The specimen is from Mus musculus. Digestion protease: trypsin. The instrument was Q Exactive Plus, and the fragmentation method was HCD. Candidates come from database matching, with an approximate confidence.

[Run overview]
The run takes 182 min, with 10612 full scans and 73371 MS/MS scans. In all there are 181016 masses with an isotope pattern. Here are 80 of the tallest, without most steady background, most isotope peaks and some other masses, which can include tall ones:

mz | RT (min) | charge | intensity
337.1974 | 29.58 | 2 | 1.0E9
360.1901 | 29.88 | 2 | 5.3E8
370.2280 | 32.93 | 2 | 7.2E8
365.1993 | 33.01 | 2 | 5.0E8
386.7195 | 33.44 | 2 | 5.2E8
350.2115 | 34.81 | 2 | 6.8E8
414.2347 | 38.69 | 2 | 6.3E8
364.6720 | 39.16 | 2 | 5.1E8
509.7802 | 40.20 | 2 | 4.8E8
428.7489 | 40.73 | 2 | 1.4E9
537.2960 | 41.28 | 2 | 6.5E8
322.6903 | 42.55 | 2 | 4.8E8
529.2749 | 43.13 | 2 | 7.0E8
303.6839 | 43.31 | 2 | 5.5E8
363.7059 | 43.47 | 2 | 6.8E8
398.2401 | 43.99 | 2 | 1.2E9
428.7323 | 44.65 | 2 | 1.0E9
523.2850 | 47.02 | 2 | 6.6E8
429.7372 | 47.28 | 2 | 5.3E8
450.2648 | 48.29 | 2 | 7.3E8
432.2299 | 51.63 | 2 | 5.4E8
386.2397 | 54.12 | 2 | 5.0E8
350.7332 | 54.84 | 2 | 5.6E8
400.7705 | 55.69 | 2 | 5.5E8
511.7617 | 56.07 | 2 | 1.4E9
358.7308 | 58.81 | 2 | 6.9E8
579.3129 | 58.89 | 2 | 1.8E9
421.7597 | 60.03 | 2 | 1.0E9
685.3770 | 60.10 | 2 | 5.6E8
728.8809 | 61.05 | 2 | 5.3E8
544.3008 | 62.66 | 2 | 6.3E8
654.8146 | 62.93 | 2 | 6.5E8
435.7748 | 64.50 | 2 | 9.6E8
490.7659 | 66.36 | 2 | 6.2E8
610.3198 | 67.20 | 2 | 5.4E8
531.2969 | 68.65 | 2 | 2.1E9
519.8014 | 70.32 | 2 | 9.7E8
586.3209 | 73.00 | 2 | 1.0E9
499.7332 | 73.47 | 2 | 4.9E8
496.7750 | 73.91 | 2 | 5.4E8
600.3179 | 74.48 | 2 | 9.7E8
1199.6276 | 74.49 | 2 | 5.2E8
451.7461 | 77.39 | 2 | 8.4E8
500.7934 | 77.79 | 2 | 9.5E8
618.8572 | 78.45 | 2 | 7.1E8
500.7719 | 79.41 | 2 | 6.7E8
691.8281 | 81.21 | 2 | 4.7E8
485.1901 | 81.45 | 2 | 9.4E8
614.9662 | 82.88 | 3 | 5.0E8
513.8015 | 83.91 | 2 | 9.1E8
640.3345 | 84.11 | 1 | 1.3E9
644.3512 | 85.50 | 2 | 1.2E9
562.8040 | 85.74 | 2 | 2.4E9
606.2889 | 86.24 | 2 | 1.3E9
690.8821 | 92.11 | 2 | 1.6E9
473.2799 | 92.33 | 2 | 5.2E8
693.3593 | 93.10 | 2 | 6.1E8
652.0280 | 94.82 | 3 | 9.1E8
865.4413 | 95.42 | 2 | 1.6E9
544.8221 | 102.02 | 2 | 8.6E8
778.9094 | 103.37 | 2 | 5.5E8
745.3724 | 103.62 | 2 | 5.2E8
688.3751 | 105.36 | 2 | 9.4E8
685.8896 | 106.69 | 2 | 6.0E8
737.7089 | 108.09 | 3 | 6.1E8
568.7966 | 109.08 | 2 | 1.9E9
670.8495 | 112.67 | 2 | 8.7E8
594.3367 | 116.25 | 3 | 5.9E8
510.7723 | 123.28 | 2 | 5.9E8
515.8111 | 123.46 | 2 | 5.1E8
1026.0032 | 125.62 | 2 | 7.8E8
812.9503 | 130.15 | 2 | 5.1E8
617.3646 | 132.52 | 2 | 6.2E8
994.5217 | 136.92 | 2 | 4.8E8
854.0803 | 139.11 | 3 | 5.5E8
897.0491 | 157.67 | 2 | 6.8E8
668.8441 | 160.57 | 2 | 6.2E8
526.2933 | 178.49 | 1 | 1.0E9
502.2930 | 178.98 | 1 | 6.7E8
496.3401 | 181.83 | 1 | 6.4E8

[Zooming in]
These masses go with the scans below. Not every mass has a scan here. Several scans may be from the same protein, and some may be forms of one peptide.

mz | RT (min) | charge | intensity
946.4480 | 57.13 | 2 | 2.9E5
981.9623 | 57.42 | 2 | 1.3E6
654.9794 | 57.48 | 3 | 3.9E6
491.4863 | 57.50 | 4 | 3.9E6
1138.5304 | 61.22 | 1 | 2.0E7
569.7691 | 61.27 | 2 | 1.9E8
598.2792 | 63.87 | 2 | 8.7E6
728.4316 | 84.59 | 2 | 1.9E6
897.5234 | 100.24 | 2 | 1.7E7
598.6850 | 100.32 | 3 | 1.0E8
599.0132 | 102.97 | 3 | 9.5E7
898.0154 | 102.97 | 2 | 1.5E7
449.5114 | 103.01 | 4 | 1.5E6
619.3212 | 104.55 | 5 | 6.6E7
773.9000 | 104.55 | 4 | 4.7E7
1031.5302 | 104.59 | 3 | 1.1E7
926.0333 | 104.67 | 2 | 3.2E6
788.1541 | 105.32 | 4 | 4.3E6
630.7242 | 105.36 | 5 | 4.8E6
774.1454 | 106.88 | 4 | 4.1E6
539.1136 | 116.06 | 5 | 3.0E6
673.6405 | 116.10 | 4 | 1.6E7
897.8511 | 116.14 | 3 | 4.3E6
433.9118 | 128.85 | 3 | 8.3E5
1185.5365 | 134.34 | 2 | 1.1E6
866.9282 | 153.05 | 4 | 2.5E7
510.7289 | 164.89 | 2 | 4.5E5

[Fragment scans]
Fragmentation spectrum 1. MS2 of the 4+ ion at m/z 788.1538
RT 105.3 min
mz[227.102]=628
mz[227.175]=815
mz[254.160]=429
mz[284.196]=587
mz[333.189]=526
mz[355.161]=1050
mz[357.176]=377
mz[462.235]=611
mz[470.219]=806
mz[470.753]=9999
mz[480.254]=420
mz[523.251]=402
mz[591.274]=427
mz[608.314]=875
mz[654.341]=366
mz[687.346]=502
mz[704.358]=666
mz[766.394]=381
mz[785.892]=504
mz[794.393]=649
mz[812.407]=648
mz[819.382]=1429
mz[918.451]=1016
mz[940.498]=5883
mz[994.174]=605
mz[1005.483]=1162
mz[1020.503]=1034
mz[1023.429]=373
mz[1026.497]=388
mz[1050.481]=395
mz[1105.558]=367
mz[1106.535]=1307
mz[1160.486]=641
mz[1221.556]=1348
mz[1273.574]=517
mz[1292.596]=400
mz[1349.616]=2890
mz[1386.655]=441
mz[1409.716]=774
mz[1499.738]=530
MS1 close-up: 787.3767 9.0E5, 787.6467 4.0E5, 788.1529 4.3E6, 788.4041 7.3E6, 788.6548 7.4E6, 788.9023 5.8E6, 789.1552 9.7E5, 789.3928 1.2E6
Annotation:
y2 +WK: 333.189
y5 +PEQ: 687.346
y7 +PR: 940.498
y7^2+: 470.753
y12: 1409.716
b6: 654.341
b20^2+: 1105.558
y7-17^2+: 462.235
int PE: 227.102
int LL: 227.175
int PR: 254.160
int PEQ: 355.161
int PRPE: 480.254
int PRPEQ: 608.314
int PRPEQW: 794.393
First choice: IPEQSVLLLHAC(cam)AH(cam)NPTGVDPRPEQWK
Confidence: very weak
Other candidates: IPEQSVLLLH(cam)AC(cam)AHNPTGVDPRPEQWK (very weak)
The site of the modification is ambiguous.

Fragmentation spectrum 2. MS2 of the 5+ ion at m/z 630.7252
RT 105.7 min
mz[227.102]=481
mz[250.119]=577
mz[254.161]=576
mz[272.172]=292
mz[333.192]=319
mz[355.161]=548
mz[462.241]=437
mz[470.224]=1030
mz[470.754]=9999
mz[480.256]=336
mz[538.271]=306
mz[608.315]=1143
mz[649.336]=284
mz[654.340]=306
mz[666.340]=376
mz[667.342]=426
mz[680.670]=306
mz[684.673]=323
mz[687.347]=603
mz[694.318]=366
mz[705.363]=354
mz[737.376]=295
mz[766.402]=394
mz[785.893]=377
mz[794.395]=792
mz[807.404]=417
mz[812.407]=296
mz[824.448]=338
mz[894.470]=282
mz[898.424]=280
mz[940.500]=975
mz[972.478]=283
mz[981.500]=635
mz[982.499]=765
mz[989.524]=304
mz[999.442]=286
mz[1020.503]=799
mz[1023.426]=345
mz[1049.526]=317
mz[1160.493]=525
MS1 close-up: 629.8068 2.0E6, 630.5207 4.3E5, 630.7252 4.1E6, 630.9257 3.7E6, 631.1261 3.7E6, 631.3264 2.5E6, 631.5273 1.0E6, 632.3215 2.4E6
Annotation:
y2 +WK: 333.192
y5 +PEQ: 687.347
y7 +PR: 940.500
y7^2+: 470.754
y12^2+: 705.363
b7: 824.448
b20^3+: 737.376
y7-17^2+: 462.241
int PE: 227.102
int PR: 254.161
int PEQ: 355.161
int PTGVD: 470.224
int PRPE: 480.256
int PRPEQ: 608.315
int PRPEQW: 794.395
First choice: (cam)-IPEQSVLLLHAC(cam)AHNPTGVDPRPEQWK
Confidence: very weak
Other candidates: IPEQSVLLLHAC(cam)AH(cam)NPTGVDPRPEQWK (very weak); IPEQSVLLLH(cam)AC(cam)AHNPTGVDPRPEQWK (very weak)
The site of the modification is ambiguous.

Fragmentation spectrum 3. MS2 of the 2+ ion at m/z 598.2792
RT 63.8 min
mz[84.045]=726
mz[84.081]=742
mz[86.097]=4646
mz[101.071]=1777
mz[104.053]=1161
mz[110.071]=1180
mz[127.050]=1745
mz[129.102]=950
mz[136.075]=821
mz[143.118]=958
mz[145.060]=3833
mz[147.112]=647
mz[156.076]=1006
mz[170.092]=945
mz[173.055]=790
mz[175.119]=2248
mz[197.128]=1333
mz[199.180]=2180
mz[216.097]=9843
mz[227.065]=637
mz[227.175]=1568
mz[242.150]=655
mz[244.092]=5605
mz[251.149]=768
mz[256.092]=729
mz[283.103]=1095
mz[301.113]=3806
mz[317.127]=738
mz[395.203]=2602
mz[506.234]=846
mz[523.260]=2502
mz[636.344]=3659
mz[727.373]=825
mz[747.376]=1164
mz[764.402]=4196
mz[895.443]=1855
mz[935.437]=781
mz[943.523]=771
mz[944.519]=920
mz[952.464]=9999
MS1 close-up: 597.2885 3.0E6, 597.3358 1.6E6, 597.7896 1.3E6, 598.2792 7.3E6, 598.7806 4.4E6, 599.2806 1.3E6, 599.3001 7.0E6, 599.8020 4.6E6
Annotation:
y1 +R: 175.119
y3 +GY: 395.203
y4 +Q: 523.260
y5 +L: 636.344
y6 +Q: 764.402
y7 +M: 895.443
y8 +G: 952.464
b1 +(cam)-D: 173.055
b2 +A: 244.092
b3 +G: 301.113
y4-17: 506.234
y6-17: 747.376
y8-17: 935.437
b3-18: 283.103
a1: 145.060
a2: 216.097
int QL: 242.150
int GMQ: 317.127
imm Q-17: 84.045
imm L/I: 86.097
imm Q: 101.071
imm M: 104.053
imm Y: 136.075
First choice: (cam)-DAGMQLQGYR
Confidence: moderate
Other candidates: D(cam)AGMQLQGYR (very weak)
The site of the modification is ambiguous.

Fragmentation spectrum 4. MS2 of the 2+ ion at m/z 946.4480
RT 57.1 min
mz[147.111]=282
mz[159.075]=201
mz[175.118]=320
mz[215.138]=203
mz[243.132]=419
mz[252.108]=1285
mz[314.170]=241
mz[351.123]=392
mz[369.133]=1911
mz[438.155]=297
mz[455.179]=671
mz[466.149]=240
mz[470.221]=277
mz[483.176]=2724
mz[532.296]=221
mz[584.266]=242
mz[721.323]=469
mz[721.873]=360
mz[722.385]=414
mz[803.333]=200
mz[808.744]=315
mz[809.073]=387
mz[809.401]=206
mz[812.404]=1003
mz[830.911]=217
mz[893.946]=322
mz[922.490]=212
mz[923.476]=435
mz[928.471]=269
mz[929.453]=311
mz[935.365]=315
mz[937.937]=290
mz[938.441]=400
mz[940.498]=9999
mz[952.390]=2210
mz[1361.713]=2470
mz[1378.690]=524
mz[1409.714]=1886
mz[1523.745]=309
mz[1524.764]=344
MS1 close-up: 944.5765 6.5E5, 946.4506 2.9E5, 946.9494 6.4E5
Annotation:
y1 +K: 147.111
y7: 940.498
y12: 1409.714
y13 +N: 1523.745
y14^2+ +H: 830.911
b3 +C(cam)AH: 369.133
b4 +N: 483.176
b9: 952.390
y7-18: 922.490
y7-17: 923.476
b3-18: 351.123
b4-17: 466.149
b9-17: 935.365
a4: 455.179
precursor-17^2+: 937.937
int TG: 159.075
int HN: 252.108
int PTGVD: 470.221
precursor-17^2+ M+1: 938.441
First choice: C(cam)AHNPTGVDPRPEQWK
Confidence: strong

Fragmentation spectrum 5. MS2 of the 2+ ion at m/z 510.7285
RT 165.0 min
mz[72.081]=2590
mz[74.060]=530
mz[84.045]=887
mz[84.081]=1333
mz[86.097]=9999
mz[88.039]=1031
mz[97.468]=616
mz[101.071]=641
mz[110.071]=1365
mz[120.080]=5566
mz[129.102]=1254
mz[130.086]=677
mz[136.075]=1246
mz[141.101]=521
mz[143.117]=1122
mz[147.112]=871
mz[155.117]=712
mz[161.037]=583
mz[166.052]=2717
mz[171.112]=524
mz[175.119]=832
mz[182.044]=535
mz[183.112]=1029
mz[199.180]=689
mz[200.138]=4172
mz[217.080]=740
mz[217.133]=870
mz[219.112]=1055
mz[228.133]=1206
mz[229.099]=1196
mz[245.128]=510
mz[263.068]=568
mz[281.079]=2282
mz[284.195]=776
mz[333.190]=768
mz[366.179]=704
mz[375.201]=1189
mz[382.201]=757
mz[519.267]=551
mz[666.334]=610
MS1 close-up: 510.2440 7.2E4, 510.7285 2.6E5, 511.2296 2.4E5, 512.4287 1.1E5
Annotation:
y1 +M(ox): 166.052
y2 +D: 281.079
b2 +NL: 228.133
b3 +F: 375.201
y2-64: 217.080
y2-18: 263.068
a2: 200.138
int FA: 219.112
int FAF: 366.179
imm L/I: 86.097
imm D: 88.039
imm F: 120.080
First choice: NLFAFFDM(ox)
Confidence: strong

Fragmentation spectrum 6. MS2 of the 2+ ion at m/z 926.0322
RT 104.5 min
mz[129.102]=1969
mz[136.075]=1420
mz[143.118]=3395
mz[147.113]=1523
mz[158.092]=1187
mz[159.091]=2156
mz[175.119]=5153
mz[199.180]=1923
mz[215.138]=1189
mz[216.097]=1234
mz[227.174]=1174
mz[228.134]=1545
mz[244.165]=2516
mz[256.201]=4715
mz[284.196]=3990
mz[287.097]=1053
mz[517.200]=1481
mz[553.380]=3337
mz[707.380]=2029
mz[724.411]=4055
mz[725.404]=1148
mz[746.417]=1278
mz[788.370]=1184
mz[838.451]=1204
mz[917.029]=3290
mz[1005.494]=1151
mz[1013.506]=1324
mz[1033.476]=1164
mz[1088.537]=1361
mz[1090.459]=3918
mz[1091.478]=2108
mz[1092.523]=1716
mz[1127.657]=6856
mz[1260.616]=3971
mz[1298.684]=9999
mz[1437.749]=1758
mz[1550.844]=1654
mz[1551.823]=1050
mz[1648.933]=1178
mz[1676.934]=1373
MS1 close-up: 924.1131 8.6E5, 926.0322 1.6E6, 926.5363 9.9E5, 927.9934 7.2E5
Annotation:
y1 +R: 175.119
y7: 724.411
y8 +N: 838.451
y10 +YS: 1088.537
y12 +PL: 1298.684
b2 +(cam)-IL: 284.196
b4 +IR: 553.380
b9: 1127.657
b15: 1676.934
y1-17: 158.092
y7-17: 707.380
y13-17: 1437.749
y14-17: 1550.844
a1: 143.118
a2: 256.201
precursor-18^2+: 917.029
int LI-28: 199.180
int LI: 227.174
int LN: 228.134
imm Y: 136.075
First choice: (cam)-ILIRPLYSNPPLNGAR
Confidence: very weak

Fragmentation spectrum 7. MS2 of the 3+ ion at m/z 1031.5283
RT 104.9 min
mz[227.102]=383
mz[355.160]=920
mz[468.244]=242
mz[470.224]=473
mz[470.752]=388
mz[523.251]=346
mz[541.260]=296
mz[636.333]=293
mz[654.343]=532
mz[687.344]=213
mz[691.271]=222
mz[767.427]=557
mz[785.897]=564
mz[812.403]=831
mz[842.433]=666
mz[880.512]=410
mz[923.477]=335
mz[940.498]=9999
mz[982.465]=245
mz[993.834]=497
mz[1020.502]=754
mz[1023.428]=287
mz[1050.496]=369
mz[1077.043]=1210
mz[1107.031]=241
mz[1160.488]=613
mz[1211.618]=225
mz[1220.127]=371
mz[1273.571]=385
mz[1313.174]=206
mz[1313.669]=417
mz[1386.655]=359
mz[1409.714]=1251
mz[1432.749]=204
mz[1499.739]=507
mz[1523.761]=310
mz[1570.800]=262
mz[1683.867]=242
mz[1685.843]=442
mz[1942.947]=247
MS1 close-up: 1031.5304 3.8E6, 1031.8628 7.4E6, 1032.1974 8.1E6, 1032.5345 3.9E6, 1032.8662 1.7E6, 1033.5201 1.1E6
Compared with scan 4, the neutral mass is about 1200.68 Da heavier. The peaks in common include scan 4's y7, y12 and y13. Shifted by that mass: scan 4's b4 to 1683.867 (b15 here).
Annotation:
y5: 687.344
y7 +PR: 940.498
y7^2+: 470.752
y10 +GVD: 1211.618
y12 +PT: 1409.714
y13 +N: 1523.761
y18^2+: 1050.496
y19^2+ +L: 1107.031
y21^2+ +LL: 1220.127
y23^2+ +SV: 1313.174
y26^3+ +PEQ: 993.834
b4: 468.244
b6 +SV: 654.343
b7 +L: 767.427
b8 +L: 880.512
b13: 1432.749
b15 +HN: 1683.867
b15^2+: 842.433
b20^2+: 1077.043
y7-17: 923.477
b6-18: 636.333
int PE: 227.102
int PEQ: 355.160
int PTGVD: 470.224
int PEQSV: 541.260
y23^2+ M+1: 1313.669
First choice: IPEQSVLLLHAC(cam)AHNPTGVDPRPEQWK
Confidence: strong

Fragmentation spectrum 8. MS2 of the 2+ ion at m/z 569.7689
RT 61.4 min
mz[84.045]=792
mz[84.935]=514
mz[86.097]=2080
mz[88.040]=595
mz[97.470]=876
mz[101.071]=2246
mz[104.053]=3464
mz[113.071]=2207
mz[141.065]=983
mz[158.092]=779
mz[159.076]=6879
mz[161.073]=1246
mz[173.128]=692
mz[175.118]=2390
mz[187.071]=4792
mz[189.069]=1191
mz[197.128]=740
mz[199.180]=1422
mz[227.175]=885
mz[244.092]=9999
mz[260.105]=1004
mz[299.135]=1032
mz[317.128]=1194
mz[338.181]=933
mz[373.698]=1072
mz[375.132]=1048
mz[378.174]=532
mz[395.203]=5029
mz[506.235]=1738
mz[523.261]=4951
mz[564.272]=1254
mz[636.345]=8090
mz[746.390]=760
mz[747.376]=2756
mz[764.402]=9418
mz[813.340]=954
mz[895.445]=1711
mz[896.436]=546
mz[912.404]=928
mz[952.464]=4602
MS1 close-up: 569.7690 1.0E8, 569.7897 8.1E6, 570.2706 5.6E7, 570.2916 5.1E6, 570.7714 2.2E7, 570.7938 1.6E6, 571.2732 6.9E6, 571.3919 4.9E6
Annotation:
y1 +R: 175.118
y2 +Y: 338.181
y3 +G: 395.203
y4 +Q: 523.261
y5 +L: 636.345
y6 +Q: 764.402
y7 +M: 895.445
y8 +G: 952.464
b2 +DA: 187.071
b3 +G: 244.092
b4 +M: 375.132
y1-17: 158.092
y3-17: 378.174
y4-17: 506.235
y6-17: 747.376
a1: 88.040
a2: 159.076
int GM-28: 161.073
int GM: 189.069
int MQ: 260.105
int GMQ: 317.128
imm Q-17: 84.045
imm L/I: 86.097
imm Q: 101.071
imm M: 104.053
First choice: DAGMQLQGYR
Confidence: very strong

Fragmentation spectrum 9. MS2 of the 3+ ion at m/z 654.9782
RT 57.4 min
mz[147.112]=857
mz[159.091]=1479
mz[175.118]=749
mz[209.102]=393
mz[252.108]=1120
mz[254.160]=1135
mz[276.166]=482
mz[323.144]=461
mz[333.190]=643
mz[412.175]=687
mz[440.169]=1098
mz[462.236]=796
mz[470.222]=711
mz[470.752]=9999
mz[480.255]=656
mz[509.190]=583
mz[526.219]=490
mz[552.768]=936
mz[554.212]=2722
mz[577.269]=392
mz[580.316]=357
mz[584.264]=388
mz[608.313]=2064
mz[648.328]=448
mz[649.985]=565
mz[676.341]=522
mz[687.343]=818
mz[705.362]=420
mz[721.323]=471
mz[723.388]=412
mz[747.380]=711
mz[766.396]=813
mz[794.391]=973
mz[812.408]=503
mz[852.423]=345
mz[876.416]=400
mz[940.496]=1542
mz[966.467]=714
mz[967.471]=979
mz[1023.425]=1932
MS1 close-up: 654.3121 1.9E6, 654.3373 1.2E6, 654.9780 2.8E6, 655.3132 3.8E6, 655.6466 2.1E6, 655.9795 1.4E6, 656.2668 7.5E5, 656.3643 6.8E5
Compared with scan 4, the neutral mass is about 71.03 Da heavier. Recurring here: scan 4's y1 and y7. Shifted by that mass: scan 4's b3 to 440.169 (b4 here), b4 to 554.212 (b5 here), b9 to 1023.425 (b10 here).
Annotation:
y1 +K: 147.112
y2 +W: 333.190
y5 +PEQ: 687.343
y7 +PR: 940.496
y7^2+: 470.752
y12^2+: 705.362
b4: 440.169
b5 +N: 554.212
b10: 1023.425
y7-17^2+: 462.236
a4: 412.175
a5: 526.219
int AH: 209.102
int HN: 252.108
int PR: 254.160
int AHN: 323.144
int PTGVD: 470.222
int PRPE: 480.255
int PRPEQ: 608.313
int PRPEQW: 794.391
imm W: 159.091
First choice: AC(cam)AHNPTGVDPRPEQWK
Confidence: strong

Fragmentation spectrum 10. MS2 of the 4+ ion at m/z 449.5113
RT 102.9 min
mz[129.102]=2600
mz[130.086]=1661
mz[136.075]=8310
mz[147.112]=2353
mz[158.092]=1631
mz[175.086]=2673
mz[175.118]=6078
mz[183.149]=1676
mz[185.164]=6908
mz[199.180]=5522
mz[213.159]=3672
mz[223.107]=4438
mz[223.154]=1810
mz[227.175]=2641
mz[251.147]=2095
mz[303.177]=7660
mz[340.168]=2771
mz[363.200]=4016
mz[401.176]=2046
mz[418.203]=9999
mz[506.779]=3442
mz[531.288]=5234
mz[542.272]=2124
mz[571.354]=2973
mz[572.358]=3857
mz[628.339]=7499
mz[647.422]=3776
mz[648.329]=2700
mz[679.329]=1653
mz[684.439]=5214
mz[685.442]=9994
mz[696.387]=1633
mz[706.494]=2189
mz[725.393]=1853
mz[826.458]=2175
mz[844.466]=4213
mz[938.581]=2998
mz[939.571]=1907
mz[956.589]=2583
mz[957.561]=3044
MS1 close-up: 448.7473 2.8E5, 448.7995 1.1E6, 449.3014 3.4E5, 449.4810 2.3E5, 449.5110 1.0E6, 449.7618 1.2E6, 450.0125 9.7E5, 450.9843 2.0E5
Annotation:
y1 +R: 175.118
y3 +GA: 303.177
y4 +N(deam): 418.203
y5 +L: 531.288
y6 +P: 628.339
y7 +P: 725.393
y7^2+: 363.200
b2 +IL: 227.175
b6: 706.494
b8 +YS: 956.589
y1-17: 158.092
y4-17: 401.176
b8-18: 938.581
b8-17: 939.571
a2: 199.180
imm Y: 136.075
First choice: ILIRPLYSNPPLN(deam)GAR
Confidence: very strong

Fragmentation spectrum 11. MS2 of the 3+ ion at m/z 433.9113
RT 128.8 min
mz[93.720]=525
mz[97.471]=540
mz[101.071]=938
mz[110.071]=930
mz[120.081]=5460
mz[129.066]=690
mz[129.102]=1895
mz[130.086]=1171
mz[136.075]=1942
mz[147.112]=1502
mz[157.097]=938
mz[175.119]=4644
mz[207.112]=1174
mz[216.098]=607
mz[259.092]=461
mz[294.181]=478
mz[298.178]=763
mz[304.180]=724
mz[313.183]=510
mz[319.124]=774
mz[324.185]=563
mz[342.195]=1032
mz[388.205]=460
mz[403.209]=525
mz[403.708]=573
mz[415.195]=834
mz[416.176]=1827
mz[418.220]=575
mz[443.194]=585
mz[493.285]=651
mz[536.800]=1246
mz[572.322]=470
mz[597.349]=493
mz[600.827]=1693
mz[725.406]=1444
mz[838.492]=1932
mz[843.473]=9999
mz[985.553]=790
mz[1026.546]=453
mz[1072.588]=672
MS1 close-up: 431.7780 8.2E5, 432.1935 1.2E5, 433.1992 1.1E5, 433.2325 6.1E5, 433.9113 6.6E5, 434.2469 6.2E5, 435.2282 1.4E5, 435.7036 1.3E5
Annotation:
y1 +K: 147.112
y2 +F: 294.181
y4 +RF: 597.349
y5 +Q: 725.406
y6 +L: 838.492
y7 +F: 985.553
y7^2+: 493.285
y8 +S: 1072.588
y8^2+: 536.800
y9^2+ +A: 572.322
y10^2+ +G: 600.827
b2 +VG: 157.097
y1-17: 130.086
a2: 129.102
int GAS: 216.098
imm Q: 101.071
imm F: 120.081
First choice: VGASFLQRFFK
Confidence: very strong

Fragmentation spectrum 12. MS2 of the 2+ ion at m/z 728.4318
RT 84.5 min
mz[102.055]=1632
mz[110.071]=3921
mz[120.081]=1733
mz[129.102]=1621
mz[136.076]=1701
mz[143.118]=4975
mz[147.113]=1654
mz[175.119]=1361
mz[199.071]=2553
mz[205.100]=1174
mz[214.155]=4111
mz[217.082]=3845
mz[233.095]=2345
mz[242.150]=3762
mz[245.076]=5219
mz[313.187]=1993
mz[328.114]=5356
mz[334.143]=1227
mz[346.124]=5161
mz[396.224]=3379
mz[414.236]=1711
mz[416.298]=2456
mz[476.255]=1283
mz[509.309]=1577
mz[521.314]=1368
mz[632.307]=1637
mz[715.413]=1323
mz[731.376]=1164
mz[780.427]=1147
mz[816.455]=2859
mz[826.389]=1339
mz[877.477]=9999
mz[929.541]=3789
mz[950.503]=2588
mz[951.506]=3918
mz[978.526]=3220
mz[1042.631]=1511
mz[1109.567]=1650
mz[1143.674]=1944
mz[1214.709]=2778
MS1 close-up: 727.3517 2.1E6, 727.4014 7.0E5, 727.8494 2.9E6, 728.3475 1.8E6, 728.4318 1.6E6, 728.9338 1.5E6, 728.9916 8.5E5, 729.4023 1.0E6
Annotation:
y1 +K: 147.113
y3 +LR: 416.298
y6 +SPD: 715.413
y7 +T: 816.455
y8 +L: 929.541
y9 +I: 1042.631
y10 +T: 1143.674
y11 +A: 1214.709
b2 +(cam)-IA: 242.150
b3 +A: 313.187
b4 +T: 414.236
y1-18: 129.102
b4-18: 396.224
b5-18: 509.309
a1: 143.118
a2: 214.155
First choice: (cam)-IAATILTSPDLRK
Confidence: weak

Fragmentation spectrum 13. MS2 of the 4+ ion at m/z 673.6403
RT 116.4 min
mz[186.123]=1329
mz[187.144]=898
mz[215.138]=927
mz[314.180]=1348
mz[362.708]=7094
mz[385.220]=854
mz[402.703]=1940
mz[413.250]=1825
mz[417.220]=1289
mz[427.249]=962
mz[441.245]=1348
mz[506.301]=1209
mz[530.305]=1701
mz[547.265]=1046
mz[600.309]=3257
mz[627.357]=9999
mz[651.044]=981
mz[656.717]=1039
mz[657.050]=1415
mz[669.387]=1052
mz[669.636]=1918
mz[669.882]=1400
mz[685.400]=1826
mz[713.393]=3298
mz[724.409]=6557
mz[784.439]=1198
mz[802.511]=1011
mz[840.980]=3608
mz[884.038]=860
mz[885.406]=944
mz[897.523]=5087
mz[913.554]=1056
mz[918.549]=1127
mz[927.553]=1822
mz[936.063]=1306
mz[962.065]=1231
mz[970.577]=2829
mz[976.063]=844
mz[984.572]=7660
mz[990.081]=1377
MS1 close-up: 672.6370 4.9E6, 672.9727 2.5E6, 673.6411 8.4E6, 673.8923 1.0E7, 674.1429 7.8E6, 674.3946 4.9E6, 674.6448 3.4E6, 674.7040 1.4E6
Annotation:
y4: 417.220
y5 +L: 530.305
y6 +P: 627.357
y6^2+: 314.180
y7 +P: 724.409
y7^2+: 362.708
y14^2+: 784.439
y15^2+ +L: 840.980
y16^2+ +I: 897.523
y17^2+ +K(cam): 990.081
b3 +RVE: 385.220
b5 +SQ: 600.309
b6 +L: 713.393
b8^2+ +K(cam)I: 506.301
b14^2+: 884.038
b15^2+ +S: 927.553
b16^2+ +N: 984.572
b16^3+: 656.717
b7-17^2+: 441.245
b15-18^2+: 918.549
b16-17^2+: 976.063
a6: 685.400
precursor-17^4+: 669.387
b16^3+ M+1: 657.050
precursor-17^4+ M+1: 669.636
precursor-17^4+ M+2: 669.882
First choice: RVESQLK(cam)ILIRPLYSNPPLNGAR
Confidence: strong

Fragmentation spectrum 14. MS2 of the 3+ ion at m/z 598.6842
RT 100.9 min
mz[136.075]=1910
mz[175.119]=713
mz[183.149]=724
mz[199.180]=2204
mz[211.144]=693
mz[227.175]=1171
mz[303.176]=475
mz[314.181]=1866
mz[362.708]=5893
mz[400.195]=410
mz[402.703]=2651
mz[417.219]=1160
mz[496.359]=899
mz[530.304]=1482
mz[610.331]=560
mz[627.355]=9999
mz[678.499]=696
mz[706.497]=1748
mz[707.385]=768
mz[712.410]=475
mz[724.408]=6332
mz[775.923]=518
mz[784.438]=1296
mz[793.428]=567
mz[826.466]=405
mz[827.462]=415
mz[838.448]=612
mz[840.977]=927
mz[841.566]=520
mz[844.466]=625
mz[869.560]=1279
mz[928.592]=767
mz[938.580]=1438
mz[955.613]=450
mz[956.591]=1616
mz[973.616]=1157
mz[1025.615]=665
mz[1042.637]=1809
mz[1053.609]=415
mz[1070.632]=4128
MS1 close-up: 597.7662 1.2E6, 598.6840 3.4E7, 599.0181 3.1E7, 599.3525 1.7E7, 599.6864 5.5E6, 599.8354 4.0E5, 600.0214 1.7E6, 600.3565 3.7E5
Relative to scan 10, this peptide measures about 0.99 Da lighter. The peaks in common include that scan's b2, b6, b8, y1 and y3. Shifted by that mass, divided by the ion's charge: scan 10's y4 to 417.219, y5 to 530.304, y6 to 627.355, y7 to 724.408, y7^2+ to 362.708.
Annotation:
y1 +R: 175.119
y3 +GA: 303.176
y4 +N: 417.219
y5 +L: 530.304
y6 +P: 627.355
y6^2+: 314.181
y7 +P: 724.408
y7^2+: 362.708
y8 +N: 838.448
y14^2+: 784.438
y15^2+ +L: 840.977
b2 +IL: 227.175
b4 +IR: 496.359
b6 +PL: 706.497
b7 +Y: 869.560
b8 +S: 956.591
b9 +N: 1070.632
y4-17: 400.195
y6-17: 610.331
y7-17: 707.385
y14-17^2+: 775.923
b8-18: 938.580
b9-17: 1053.609
a2: 199.180
a6: 678.499
a7: 841.566
a8: 928.592
a9: 1042.637
int PL-28: 183.149
int PL: 211.144
imm Y: 136.075
First choice: ILIRPLYSNPPLNGAR
Confidence: very strong

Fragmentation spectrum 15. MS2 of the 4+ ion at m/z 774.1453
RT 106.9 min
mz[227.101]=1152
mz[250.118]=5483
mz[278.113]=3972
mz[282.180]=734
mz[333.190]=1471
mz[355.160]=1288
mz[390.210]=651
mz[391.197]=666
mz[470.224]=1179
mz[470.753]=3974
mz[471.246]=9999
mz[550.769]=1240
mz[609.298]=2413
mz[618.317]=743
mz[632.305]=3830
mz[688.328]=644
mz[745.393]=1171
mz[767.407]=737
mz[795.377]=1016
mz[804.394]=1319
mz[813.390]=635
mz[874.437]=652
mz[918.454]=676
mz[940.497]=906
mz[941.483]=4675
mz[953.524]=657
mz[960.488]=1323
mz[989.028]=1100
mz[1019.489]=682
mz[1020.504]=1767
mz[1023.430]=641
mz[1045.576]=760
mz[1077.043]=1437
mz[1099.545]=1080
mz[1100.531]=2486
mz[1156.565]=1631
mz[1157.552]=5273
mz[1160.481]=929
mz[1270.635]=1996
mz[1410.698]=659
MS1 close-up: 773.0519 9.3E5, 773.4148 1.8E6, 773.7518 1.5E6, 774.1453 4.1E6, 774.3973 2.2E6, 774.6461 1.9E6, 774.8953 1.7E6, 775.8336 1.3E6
Compared with scan 7, the neutral mass is about 0.99 Da heavier. The peaks in common include scan 7's b20^2+. Moved by the same mass, divided by the ion's charge: scan 7's y5 to 688.328, y7 to 941.483, y7^2+ to 471.246, y12 to 1410.698.
Annotation:
y2 +WK: 333.190
y5 +PEQ(deam): 688.328
y7 +PR: 941.483
y7^2+: 471.246
y12: 1410.698
b20^2+: 1077.043
int PEQ: 355.160
int PTGVD: 470.224
int PRPEQ(deam): 609.298
int PRPEQ(deam)W: 795.377
First choice: IPEQSVLLLHAC(cam)AHNPTGVDPRPEQ(deam)WK
Confidence: weak

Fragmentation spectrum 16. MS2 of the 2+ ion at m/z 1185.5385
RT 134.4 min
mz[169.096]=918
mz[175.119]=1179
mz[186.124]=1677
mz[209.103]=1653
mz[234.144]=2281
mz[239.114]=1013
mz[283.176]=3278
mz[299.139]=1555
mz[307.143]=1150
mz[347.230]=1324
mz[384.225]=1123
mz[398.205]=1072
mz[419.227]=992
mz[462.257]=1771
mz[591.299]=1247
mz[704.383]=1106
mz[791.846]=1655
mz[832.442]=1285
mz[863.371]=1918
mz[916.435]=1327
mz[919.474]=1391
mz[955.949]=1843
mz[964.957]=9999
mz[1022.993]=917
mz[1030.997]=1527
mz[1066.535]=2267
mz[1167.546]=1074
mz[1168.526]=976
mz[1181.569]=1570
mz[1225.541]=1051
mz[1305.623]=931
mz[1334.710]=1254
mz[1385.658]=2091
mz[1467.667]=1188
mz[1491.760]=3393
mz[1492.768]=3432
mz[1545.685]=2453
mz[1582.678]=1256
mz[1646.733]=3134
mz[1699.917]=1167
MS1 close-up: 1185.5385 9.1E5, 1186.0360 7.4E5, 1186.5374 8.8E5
Annotation:
y2 +SK: 234.144
y3 +I: 347.230
y4 +D: 462.257
y5 +E: 591.299
y6 +L: 704.383
y8 +GA: 832.442
y9 +S: 919.474
y10 +F: 1066.535
y11 +D: 1181.569
y13 +GF: 1385.658
y14 +C(cam): 1545.685
y15 +T: 1646.733
y16^2+ +K(cam): 916.435
y17^2+ +P: 964.957
y17-18^2+: 955.949
a2: 299.139
int PK(cam): 283.176
int PK(cam)T: 384.225
int DPK(cam): 398.205
First choice: YYDPK(cam)TC(cam)GFDFSGALEDISK
Confidence: strong

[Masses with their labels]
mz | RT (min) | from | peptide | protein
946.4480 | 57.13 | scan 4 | C(cam)AHNPTGVDPRPEQWK | Got2
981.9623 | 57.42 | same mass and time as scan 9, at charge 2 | AC(cam)AHNPTGVDPRPEQWK | Got2
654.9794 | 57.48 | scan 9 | AC(cam)AHNPTGVDPRPEQWK | Got2
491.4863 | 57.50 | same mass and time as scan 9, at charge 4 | AC(cam)AHNPTGVDPRPEQWK | Got2
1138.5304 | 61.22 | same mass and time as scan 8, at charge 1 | DAGMQLQGYR | Got2
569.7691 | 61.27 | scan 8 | DAGMQLQGYR | Got2
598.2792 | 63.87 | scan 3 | (cam)-DAGMQLQGYR (site uncertain) | Got2
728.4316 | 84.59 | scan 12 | (cam)-IAATILTSPDLRK (uncertain) | Got2, if the peptide is right
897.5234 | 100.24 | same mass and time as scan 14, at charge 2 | ILIRPLYSNPPLNGAR | Got2
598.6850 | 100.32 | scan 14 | ILIRPLYSNPPLNGAR | Got2
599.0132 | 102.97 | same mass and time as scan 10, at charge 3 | ILIRPLYSNPPLN(deam)GAR | Got2
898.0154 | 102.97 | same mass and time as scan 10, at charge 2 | ILIRPLYSNPPLN(deam)GAR | Got2
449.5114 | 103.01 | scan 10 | ILIRPLYSNPPLN(deam)GAR | Got2
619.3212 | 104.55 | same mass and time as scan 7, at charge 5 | IPEQSVLLLHAC(cam)AHNPTGVDPRPEQWK | Got2
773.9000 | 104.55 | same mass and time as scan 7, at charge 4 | IPEQSVLLLHAC(cam)AHNPTGVDPRPEQWK | Got2
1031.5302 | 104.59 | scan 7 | IPEQSVLLLHAC(cam)AHNPTGVDPRPEQWK | Got2
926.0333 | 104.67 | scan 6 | (cam)-ILIRPLYSNPPLNGAR (only a guess) | Got2, if the peptide is right
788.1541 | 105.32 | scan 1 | IPEQSVLLLHAC(cam)AH(cam)NPTGVDPRPEQWK (only a guess) | Got2, if the peptide is right
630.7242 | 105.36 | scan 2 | (cam)-IPEQSVLLLHAC(cam)AHNPTGVDPRPEQWK (only a guess) | Got2, if the peptide is right
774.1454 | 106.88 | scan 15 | IPEQSVLLLHAC(cam)AHNPTGVDPRPEQ(deam)WK (uncertain) | Got2, if the peptide is right
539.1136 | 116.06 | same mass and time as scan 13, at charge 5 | RVESQLK(cam)ILIRPLYSNPPLNGAR | Got2
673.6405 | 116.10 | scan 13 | RVESQLK(cam)ILIRPLYSNPPLNGAR | Got2
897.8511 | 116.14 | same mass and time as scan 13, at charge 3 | RVESQLK(cam)ILIRPLYSNPPLNGAR | Got2
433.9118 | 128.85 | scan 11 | VGASFLQRFFK | Got2
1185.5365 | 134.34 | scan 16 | YYDPK(cam)TC(cam)GFDFSGALEDISK | Got2
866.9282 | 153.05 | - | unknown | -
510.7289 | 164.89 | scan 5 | NLFAFFDM(ox) | Got2

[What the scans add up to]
- Scans 3, 4, 5, 7, 8, 9, 10, 11, 13, 14 and 16: 9 peptides of Aspartate aminotransferase, mitochondrial (Got2, P05202). These scans cover residues 140-150, 171-227, 237-244 and 303-325 of its 430 residues. Scans 1, 2, 6, 12 and 15 may belong here too.